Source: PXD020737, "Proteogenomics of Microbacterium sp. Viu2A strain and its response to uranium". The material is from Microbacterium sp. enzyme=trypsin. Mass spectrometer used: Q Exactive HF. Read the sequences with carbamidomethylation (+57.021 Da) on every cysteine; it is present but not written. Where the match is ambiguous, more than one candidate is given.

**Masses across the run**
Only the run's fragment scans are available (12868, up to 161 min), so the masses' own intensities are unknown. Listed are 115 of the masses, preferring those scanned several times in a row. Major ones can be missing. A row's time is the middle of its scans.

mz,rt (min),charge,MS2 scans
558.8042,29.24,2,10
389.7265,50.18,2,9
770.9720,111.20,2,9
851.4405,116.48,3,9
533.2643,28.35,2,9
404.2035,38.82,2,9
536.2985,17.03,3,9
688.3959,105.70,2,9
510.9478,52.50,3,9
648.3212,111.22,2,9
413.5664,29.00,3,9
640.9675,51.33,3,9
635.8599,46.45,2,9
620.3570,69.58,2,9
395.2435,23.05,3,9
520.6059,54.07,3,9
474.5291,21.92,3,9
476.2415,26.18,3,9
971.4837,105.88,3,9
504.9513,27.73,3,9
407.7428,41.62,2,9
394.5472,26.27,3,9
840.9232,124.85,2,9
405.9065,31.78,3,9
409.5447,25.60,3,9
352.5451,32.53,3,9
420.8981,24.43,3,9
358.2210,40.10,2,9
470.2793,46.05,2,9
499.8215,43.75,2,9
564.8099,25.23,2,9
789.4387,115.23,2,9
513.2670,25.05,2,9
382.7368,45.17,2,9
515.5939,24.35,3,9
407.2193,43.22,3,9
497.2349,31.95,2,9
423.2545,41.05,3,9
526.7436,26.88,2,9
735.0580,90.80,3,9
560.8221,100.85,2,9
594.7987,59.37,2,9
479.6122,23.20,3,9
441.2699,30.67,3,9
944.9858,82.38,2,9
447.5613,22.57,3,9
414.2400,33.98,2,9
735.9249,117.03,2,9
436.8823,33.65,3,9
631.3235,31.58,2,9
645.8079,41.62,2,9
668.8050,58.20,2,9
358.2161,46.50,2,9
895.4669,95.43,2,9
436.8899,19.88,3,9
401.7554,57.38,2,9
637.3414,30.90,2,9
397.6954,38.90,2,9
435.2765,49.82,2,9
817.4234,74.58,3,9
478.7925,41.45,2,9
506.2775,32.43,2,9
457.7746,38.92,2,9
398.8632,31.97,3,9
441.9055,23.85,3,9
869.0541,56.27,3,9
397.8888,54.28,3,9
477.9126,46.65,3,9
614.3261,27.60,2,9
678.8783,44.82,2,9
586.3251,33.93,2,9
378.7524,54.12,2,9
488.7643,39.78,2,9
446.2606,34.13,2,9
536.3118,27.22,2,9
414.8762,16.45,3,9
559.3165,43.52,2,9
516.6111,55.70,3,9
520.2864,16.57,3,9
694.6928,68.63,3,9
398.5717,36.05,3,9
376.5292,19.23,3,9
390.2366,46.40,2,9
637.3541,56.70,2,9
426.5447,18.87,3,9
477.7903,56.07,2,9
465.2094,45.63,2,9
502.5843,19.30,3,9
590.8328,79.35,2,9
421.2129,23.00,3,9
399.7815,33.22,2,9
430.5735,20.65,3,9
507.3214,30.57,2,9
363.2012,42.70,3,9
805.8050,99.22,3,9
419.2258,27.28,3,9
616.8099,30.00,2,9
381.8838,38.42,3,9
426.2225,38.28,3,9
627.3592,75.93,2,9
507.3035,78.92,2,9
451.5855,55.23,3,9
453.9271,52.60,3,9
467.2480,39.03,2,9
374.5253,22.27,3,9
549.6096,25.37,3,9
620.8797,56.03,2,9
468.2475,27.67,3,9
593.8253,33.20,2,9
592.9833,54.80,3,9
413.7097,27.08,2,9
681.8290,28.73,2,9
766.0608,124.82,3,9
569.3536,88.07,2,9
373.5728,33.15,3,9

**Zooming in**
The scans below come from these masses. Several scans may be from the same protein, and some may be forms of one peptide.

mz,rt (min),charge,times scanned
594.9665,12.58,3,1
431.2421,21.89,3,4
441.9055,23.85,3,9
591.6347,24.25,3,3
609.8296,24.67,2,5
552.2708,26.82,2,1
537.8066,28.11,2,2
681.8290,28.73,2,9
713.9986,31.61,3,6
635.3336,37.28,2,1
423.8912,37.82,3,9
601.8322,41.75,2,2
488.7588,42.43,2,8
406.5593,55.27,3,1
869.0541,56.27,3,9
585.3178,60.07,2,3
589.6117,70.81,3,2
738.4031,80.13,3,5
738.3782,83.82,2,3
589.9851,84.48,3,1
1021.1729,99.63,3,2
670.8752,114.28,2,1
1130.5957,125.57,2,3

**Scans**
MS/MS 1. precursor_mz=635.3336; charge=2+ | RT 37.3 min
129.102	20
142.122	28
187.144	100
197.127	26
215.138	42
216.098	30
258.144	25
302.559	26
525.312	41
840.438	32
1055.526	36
Annotation:
129.102	y1-H2O
187.144	a2
197.127	b2-H2O
215.138	b2
216.098	internal SQ
258.144	y2-NH3
525.312	y4
840.438	y6
1055.526	y8
Candidate peptides:
* LTSQWEHIQK | high

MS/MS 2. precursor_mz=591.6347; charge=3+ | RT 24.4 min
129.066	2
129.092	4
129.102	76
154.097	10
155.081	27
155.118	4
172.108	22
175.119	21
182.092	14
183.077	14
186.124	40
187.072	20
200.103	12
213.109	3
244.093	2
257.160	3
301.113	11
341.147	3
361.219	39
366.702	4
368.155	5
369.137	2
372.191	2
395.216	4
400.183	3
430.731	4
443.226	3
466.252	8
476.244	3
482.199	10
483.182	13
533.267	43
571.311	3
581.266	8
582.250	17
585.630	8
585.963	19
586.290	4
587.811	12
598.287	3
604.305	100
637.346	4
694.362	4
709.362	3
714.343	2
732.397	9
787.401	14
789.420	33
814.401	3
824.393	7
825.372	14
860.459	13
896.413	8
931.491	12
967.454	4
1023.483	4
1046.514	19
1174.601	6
Annotation:
129.066	internal AG
172.108	a2
175.119	y1
182.092	b2-H2O
183.077	b2-NH3
186.124	internal GK
187.072	internal GE
200.103	b2
244.093	internal EN
257.160	y2-NH3
301.113	internal GEN
361.219	y3
366.702	y7 2+
368.155	b4-H2O
369.137	b4-NH3
395.216	y8 2+
400.183	internal GENV
430.731	y9 2+
466.252	y10 2+
476.244	y4
482.199	b5-H2O
483.182	b5-NH3
533.267	y5
581.266	b6-H2O
582.250	b6-NH3
585.630	prec-H2O 3+
585.963	prec-NH3 3+
586.290	y6-H2O
587.811	y12 2+
604.305	y6
637.346	y13 2+
694.362	y14 2+
709.362	b7-H2O
732.397	y7
787.401	y16 2+
789.420	y8
814.401	y17-NH3 2+
824.393	b8-H2O
825.372	b8-NH3
860.459	y9
896.413	b9-NH3
931.491	y10
967.454	b10-NH3
1023.483	b11-H2O
1046.514	y11
1174.601	y12
Candidate peptides:
* QAGENVKDAAGKAGDSVR | very high

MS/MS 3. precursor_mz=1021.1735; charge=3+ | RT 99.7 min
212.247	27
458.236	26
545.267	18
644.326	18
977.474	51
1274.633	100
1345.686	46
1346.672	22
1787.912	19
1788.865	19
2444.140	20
Annotation:
458.236	y4
545.267	y5
644.326	y6
977.474	y9
1274.633	y12
1345.686	y13
Candidate peptides:
* LVAGGGRPEGFEEGNFVAPTVFADVSPDAR | low

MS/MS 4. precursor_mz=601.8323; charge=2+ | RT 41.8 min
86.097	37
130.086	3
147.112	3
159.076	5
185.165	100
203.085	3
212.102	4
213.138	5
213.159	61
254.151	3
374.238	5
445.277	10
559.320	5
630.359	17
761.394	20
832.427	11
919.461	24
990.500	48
Annotation:
86.097	imm L/I
130.086	y1-NH3
147.112	y1
159.076	internal AS
185.165	a2
203.085	internal AM
213.159	b2
374.238	y3
445.277	y4
559.320	y5
630.359	y6
761.394	y7
832.427	y8
919.461	y9
990.500	y10
Candidate peptides:
* LVASAMANAQVK | very high

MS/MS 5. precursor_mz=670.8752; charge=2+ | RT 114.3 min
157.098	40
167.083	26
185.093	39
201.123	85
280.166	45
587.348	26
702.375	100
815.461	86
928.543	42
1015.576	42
Annotation:
157.098	internal PS-CO
167.083	internal PS-H2O
185.093	internal PS
201.123	a2
587.348	y5
702.375	y6
815.461	y7
928.543	y8
1015.576	y9
Candidate peptides:
* DLPSIIDIDAIR | high

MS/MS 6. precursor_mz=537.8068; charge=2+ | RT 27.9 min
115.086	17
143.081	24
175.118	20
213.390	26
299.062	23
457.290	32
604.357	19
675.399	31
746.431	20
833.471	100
Annotation:
115.086	a2
143.081	b2
175.118	y1
457.290	y4
604.357	y5
675.399	y6
746.431	y7
833.471	y8
Candidate peptides:
* AAVSAAFPGKR | very high

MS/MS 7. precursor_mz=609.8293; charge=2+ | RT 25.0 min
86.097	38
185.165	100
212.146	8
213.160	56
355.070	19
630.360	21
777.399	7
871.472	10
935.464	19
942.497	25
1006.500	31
Against scan 4, this peptide measures about 15.99 Da heavier. The peaks in common include scan 4's b2 and y6. Moved by the same mass: that scan's y7 to 777.399, y9 to 935.464, y10 to 1006.500.
Annotation:
86.097	imm L/I
185.165	a2
213.160	b2
630.360	y6
777.399	y7
935.464	y9
942.497	y10-CH4SO
1006.500	y10
Candidate peptides:
* LVASAM[Oxidation]ANAQVK | high

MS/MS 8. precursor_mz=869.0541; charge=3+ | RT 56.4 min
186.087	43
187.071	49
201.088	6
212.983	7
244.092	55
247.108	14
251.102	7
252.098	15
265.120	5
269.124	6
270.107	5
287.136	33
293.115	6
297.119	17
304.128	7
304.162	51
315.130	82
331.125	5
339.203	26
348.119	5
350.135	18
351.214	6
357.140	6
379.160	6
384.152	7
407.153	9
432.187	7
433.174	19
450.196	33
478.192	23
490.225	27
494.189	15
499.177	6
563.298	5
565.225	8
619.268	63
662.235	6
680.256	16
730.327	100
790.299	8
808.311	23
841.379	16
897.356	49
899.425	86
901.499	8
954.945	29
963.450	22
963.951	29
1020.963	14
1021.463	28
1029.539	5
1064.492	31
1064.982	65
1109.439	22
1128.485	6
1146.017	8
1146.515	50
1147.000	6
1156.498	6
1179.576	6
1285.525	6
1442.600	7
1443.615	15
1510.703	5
Annotation:
186.087	b3
187.071	internal GE
244.092	internal DQ
251.102	internal YS
265.120	internal EY-CO
287.136	y2-NH3
293.115	internal EY
297.119	b4-H2O
304.162	y2
315.130	b4
331.125	internal SDQ
339.203	internal QPL
350.135	internal GEY
351.214	internal PPR
407.153	internal GGEY
450.196	a5
478.192	b5
490.225	y4
494.189	internal YSDQ
565.225	b6
619.268	y5
662.235	b7-H2O
680.256	b7
730.327	y12 2+
790.299	b8-H2O
808.311	b8
897.356	y7
899.425	y15 2+
954.945	y16-NH3 2+
963.450	y16 2+
963.951	y16 2+ M+1
1020.963	y17 2+
1021.463	y17 2+ M+1
1064.492	y18 2+
1109.439	y9
1128.485	b11-H2O
1146.017	y19 2+
1146.515	b11
1442.600	y12-NH3
Candidate peptides:
* AGGEYSDQPLQPPRPDYDEGEER | very high

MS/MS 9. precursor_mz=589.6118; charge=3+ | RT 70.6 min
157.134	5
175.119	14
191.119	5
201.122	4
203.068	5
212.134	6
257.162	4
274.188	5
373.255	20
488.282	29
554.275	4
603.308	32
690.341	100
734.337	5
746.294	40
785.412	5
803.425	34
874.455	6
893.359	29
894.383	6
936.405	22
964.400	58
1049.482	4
Annotation:
175.119	y1
201.122	internal LS
203.068	a2
257.162	y2-NH3
274.188	y2
373.255	y3
488.282	y4
603.308	y5
690.341	y6
746.294	b6
785.412	y7-H2O
803.425	y7
874.455	y8
893.359	b7
936.405	a8
964.400	b8
Candidate peptides:
* DDERTEFALSDDVVR | very high

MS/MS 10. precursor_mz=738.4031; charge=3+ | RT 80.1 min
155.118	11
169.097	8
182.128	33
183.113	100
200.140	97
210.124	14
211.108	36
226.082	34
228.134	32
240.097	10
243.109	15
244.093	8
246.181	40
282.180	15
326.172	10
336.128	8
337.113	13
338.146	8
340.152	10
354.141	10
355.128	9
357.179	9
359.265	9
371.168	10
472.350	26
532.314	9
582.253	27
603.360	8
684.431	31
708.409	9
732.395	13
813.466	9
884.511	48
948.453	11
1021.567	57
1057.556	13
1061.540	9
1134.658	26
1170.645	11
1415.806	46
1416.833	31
Annotation:
169.097	internal AP
200.140	a2
210.124	b2-H2O
211.108	b2-NH3
226.082	internal EN-H2O
228.134	b2
243.109	internal NQ
244.093	internal EN
246.181	y2
282.180	internal PAL
326.172	internal PDL
338.146	internal HAE
340.152	b3-NH3
357.179	b3
359.265	y3
371.168	internal NQQ
472.350	y4
582.253	b5-NH3
603.360	internal PALLHA
684.431	y6
708.409	y13 2+
732.395	prec-H2O 3+
813.466	y7
884.511	y8
948.453	b9-H2O
1021.567	y9
1061.540	b10-H2O
1134.658	y10
1415.806	y13
Candidate peptides:
* QVENQQAPALLHAEPDLLVK | very high

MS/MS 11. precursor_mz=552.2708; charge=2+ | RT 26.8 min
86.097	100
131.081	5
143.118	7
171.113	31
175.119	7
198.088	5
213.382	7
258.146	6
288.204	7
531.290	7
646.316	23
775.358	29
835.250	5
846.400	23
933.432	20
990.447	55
Annotation:
86.097	imm L/I
143.118	a2
171.113	b2
175.119	y1
258.146	b3
288.204	y2
531.290	y4
646.316	y5
775.358	y6
846.400	y7
933.432	y8
990.447	y9
Candidate peptides:
* IGSAEDNELR | very high

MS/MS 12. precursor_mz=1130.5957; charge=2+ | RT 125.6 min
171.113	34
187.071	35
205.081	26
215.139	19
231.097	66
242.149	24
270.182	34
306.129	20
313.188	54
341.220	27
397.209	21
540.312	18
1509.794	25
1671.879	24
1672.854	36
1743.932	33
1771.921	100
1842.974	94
Annotation:
171.113	b2
187.071	y2-H2O
205.081	y2
242.149	internal AVA
270.182	b3
306.129	y3
313.188	internal AVAA
341.220	b4
540.312	b7
1671.879	b17
Candidate peptides:
* VAVAAGALDGLLDRDAYVALTEG | high

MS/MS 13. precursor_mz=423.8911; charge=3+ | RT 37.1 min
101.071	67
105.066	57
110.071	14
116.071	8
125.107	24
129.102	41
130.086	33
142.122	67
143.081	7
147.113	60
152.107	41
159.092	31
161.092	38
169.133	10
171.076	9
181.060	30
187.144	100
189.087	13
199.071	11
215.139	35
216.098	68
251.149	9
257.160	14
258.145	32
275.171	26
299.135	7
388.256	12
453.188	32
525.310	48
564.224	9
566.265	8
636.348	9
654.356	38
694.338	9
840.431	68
Same neutral mass as scan 1, at another charge and at about the same time. The peaks in common include that scan's b2, y4 and y6.
Annotation:
101.071	imm Q
110.071	imm H
129.102	y1-H2O
130.086	y1-NH3
147.113	y1
159.092	imm W
161.092	internal TS-CO
171.076	internal TS-H2O
187.144	a2
189.087	internal TS
215.139	b2
216.098	internal SQ
251.149	internal HI
257.160	y2-H2O
258.145	y2-NH3
275.171	y2
388.256	y3
453.188	internal WEH
525.310	y4
636.348	y5-H2O
654.356	y5
840.431	y6
Candidate peptides:
* LTSQWEHIQK | very high

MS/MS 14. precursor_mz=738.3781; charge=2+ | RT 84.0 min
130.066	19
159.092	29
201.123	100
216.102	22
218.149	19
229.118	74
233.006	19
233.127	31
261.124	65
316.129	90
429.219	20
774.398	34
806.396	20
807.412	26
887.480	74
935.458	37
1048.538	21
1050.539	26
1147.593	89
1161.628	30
Annotation: -
Candidate peptides: no confident match

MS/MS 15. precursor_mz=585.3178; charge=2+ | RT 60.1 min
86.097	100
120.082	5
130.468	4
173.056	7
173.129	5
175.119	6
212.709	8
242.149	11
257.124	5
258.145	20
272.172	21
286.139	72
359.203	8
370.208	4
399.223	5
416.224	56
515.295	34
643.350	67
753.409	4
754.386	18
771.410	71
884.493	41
Annotation:
86.097	imm L/I
173.056	b2
175.119	y1
242.149	internal LQ
257.124	internal QQ
258.145	a3
272.172	y2
286.139	b3
359.203	y3
370.208	internal LQQ
399.223	b4
416.224	y4
515.295	y5
643.350	y6
754.386	y7-NH3
771.410	y7
884.493	y8
Candidate peptides:
* DGLLQQVGSPR | very high

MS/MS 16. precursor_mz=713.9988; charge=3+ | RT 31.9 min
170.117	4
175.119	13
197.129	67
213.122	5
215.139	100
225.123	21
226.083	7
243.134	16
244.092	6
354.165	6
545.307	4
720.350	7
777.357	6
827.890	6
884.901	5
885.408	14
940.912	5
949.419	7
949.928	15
Annotation:
175.119	y1
215.139	a2
225.123	b2-H2O
226.083	internal EN-H2O
243.134	b2
244.092	internal EN
354.165	b3-H2O
545.307	y4
777.357	y12 2+
827.890	y13 2+
884.901	y14 2+
940.912	y15-NH3 2+
949.419	y15 2+
949.928	y15 2+ M+1
Candidate peptides:
* EIENTDSDYDREKLQER | high

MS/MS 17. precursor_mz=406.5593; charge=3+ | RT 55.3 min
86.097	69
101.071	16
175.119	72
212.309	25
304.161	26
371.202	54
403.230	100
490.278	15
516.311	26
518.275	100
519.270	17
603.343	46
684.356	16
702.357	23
Annotation:
86.097	imm L/I
175.119	y1
304.161	y2
371.202	b3
403.230	y3
490.278	a4
516.311	y4
518.275	b4
603.343	y5
702.357	b6
Candidate peptides:
* VRDFPSLVER | very high

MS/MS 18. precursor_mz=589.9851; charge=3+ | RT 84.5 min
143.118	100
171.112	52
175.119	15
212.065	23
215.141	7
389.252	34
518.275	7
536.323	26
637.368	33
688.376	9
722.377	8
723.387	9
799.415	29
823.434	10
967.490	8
Annotation:
143.118	a2
171.112	b2
175.119	y1
215.141	internal LT
389.252	y3
518.275	internal VFRD
536.323	y4
637.368	y5
688.376	b6
799.415	y14 2+
823.434	y7
967.490	y9
Candidate peptides:
* AVVFRDLGSGETFLTR | very high

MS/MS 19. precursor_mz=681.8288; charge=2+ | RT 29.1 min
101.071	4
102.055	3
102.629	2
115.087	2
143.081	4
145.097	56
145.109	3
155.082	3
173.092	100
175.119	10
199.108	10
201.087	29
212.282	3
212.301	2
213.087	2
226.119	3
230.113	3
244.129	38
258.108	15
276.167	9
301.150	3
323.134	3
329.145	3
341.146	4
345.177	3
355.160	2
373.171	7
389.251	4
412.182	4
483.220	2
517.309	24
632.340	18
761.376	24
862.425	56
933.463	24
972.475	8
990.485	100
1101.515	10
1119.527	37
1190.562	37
Annotation:
101.071	imm Q
102.055	imm E
115.087	internal AA-CO
143.081	internal AA
145.097	a2
155.082	b2-H2O
173.092	b2
175.119	y1
201.087	internal AE
226.119	b3-H2O
230.113	internal GAT
244.129	b3
258.108	internal AEG
276.167	y2
329.145	internal AAEG
345.177	a4
355.160	b4-H2O
373.171	b4
389.251	y3
412.182	b5-H2O
483.220	b6-H2O
517.309	y4
632.340	y5
761.376	y6
862.425	y7
933.463	y8
972.475	y9-H2O
990.485	y9
1101.515	y10-H2O
1119.527	y10
1190.562	y11
Candidate peptides:
* TAAEGATEDQLTR | very high

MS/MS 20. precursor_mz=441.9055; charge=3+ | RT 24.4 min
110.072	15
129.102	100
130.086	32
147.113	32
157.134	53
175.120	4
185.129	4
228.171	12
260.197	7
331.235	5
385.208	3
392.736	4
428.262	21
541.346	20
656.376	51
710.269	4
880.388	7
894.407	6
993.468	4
Annotation:
110.072	imm H
129.102	y1-H2O
130.086	y1-NH3
147.113	y1
157.134	a2
185.129	b2
260.197	y2
331.235	y3
894.407	b8
993.468	b9
Candidate peptides:
* AIHDRDDAVALK | high

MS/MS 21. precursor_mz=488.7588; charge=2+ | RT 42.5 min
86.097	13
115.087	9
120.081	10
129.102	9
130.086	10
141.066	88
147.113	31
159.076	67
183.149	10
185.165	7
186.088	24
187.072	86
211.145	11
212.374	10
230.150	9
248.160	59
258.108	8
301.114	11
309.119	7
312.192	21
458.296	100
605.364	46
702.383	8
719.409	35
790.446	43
Annotation:
86.097	imm L/I
120.081	imm F
129.102	y1-H2O
130.086	y1-NH3
147.113	y1
159.076	a2
183.149	internal PI-CO
186.088	internal AN
187.072	b2
211.145	internal PI
230.150	y2-H2O
248.160	y2
258.108	b3
301.114	internal DAN
312.192	internal PIT
458.296	y4
605.364	y5
702.383	y6-NH3
719.409	y6
790.446	y7
Candidate peptides:
* ADANFPITK | very high

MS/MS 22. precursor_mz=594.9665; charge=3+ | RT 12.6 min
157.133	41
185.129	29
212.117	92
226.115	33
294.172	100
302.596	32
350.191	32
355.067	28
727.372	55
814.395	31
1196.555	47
Annotation:
157.133	a2
185.129	b2
294.172	y6 2+
727.372	b6
814.395	y8-NH3
1196.555	b10
Candidate peptides:
* IAEREQPQEDAAGRGR | low

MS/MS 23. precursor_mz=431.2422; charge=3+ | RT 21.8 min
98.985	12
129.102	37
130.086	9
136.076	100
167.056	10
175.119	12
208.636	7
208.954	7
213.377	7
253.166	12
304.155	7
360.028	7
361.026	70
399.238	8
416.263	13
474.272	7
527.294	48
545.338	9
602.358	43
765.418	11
Annotation:
129.102	y1-H2O
130.086	y1-NH3
136.076	imm Y
253.166	b2-NH3
399.238	b3
527.294	b4
545.338	y4
602.358	y5
765.418	y6
Candidate peptides:
* LREQYGIREK | high

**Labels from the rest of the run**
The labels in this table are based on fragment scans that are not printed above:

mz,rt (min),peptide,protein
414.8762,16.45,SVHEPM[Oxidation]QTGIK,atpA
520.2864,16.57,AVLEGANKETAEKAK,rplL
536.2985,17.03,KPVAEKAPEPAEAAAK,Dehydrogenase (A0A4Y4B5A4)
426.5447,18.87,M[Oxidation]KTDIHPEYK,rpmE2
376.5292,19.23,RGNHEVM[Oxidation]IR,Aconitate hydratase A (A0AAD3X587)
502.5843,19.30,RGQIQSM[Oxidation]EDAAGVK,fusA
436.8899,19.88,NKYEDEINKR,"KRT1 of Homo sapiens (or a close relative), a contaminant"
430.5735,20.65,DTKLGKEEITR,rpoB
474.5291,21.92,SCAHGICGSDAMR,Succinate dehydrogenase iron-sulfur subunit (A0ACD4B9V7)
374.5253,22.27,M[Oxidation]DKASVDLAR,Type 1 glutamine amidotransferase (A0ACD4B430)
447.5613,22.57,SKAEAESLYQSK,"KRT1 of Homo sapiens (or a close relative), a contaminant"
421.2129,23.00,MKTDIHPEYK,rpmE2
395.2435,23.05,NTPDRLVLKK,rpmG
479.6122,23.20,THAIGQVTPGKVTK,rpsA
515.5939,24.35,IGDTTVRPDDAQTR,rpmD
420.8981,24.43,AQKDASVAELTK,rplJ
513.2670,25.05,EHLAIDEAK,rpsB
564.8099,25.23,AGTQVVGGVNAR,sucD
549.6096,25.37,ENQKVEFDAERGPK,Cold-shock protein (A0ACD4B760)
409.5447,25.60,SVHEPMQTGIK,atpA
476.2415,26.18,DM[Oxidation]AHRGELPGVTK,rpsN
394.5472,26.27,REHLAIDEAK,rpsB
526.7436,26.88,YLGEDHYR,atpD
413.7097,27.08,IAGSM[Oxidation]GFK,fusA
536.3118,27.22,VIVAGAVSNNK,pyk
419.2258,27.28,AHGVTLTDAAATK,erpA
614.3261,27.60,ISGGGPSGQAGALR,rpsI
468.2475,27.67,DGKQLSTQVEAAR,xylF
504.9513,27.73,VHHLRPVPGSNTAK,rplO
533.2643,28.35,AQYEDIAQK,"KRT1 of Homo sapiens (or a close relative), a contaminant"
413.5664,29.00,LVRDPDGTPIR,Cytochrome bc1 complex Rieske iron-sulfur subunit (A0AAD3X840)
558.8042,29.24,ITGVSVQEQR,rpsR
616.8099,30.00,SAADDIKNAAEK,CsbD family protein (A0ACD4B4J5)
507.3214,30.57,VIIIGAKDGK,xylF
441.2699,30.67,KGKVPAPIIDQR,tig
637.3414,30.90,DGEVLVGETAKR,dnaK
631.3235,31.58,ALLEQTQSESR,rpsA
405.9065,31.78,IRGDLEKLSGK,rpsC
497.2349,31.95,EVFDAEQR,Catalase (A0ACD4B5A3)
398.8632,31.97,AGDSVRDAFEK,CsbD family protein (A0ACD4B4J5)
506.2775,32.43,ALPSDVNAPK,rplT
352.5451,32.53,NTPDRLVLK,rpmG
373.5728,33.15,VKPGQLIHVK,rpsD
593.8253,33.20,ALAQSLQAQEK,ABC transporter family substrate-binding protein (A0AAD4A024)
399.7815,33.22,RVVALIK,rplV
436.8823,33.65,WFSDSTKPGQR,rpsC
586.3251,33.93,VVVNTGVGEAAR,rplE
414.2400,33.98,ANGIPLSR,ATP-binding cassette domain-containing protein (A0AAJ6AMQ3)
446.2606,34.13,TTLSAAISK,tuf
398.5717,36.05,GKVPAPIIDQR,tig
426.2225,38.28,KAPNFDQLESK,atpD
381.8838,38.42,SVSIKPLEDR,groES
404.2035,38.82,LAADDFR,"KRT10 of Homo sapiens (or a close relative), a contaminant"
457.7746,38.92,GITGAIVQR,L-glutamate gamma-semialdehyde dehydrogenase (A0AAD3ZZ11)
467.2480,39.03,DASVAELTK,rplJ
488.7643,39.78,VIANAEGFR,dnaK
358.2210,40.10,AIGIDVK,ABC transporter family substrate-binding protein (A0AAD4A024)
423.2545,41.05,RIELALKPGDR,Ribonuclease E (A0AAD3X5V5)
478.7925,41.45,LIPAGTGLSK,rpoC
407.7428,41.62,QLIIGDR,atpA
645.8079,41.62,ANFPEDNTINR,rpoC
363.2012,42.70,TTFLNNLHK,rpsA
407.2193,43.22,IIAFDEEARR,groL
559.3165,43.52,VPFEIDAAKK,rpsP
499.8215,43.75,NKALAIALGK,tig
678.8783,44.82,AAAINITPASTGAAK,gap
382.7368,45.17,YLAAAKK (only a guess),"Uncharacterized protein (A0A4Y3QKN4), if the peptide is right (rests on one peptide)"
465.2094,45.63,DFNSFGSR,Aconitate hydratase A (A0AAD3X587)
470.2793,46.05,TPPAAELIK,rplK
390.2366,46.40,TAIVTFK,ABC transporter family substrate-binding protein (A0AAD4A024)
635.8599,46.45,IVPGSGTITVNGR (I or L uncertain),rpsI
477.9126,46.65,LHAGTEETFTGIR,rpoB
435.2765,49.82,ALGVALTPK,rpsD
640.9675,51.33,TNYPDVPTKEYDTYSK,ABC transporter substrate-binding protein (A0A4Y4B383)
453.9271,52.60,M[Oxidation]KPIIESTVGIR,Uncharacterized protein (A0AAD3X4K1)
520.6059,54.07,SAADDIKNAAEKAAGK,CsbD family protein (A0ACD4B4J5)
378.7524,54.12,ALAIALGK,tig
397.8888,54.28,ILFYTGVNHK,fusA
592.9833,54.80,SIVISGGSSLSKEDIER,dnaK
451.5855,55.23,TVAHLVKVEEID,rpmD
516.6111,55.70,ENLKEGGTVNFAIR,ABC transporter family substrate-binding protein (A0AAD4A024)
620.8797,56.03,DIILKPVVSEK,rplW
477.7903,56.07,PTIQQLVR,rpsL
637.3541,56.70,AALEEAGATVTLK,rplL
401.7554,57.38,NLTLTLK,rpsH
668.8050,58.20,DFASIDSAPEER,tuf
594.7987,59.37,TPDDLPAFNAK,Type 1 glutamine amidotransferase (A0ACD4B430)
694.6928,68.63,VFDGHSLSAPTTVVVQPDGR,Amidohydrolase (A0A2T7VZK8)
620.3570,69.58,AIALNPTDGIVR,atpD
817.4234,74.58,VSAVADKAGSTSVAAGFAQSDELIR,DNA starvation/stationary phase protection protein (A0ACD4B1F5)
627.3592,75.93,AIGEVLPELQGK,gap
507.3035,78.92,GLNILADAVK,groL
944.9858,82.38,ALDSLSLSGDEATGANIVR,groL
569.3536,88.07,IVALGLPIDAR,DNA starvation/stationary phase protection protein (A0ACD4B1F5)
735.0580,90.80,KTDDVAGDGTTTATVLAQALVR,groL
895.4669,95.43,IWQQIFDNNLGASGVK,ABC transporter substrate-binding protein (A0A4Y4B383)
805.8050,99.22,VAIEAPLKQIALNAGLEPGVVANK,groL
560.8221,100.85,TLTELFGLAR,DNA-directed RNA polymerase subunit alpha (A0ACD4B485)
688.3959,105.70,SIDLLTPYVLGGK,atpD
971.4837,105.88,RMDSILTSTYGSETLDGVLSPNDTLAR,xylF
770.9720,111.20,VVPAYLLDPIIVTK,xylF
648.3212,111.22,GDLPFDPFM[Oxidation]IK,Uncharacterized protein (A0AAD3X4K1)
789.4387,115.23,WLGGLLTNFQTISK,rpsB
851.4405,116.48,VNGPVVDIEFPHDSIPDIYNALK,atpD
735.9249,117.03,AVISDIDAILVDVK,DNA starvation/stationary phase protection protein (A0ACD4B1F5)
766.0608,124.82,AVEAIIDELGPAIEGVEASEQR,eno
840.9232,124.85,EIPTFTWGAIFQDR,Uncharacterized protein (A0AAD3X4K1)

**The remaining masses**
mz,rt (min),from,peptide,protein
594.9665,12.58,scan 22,IAEREQPQEDAAGRGR (uncertain),"Ribonuclease E (A0AAD3X5V5), if the peptide is right"
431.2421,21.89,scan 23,LREQYGIREK,rpsD
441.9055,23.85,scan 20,AIHDRDDAVALK,rplI
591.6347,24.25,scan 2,QAGENVKDAAGKAGDSVR,CsbD family protein (A0ACD4B4J5)
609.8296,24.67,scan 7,LVASAM[Oxidation]ANAQVK,rplV
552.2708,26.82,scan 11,IGSAEDNELR,FHA domain-containing protein (A0AAJ5VA24)
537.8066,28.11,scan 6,AAVSAAFPGKR,Xaa-Pro aminopeptidase (A0AAD3ZZT5)
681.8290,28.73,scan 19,TAAEGATEDQLTR,Ribonuclease E (A0AAD3X5V5)
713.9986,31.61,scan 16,EIENTDSDYDREKLQER,groL
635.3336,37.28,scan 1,LTSQWEHIQK,Ribonuclease E (A0AAD3X5V5)
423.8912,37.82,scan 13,LTSQWEHIQK,Ribonuclease E (A0AAD3X5V5)
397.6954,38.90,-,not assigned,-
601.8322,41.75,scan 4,LVASAMANAQVK,rplV
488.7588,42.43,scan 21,ADANFPITK,aspA
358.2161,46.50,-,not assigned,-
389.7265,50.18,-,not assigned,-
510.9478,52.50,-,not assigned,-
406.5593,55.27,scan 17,VRDFPSLVER,gcvT
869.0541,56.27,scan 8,AGGEYSDQPLQPPRPDYDEGEER,FHA domain-containing protein (A0AAJ5VA24)
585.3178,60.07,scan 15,DGLLQQVGSPR,ugpC
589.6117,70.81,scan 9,DDERTEFALSDDVVR,FHA domain-containing protein (A0AAJ5VA24)
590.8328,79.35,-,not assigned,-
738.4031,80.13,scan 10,QVENQQAPALLHAEPDLLVK,Ribonuclease E (A0AAD3X5V5)
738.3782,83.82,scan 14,not assigned,-
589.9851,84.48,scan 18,AVVFRDLGSGETFLTR,rpmE2
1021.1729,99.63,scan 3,LVAGGGRPEGFEEGNFVAPTVFADVSPDAR (uncertain),"hpaE, if the peptide is right"
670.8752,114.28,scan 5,DLPSIIDIDAIR,pgm
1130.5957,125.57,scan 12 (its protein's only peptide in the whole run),VAVAAGALDGLLDRDAYVALTEG,gcvH (rests on one peptide)

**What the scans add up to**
- Scans 1, 10, 13 and 19: 3 peptides of Ribonuclease E (F6W70_09845, A0AAD3X5V5, Microbacterium maritypicum). These scans cover residues 449-461 and 466-495 of its 864 residues. Scan 22 may belong here too.
- Scans 8, 9 and 11: 3 peptides of FHA domain-containing protein (PWF71_14210, A0AAJ5VA24, Microbacterium maritypicum). These scans cover residues 35-59 and 137-159 of its 159 residues.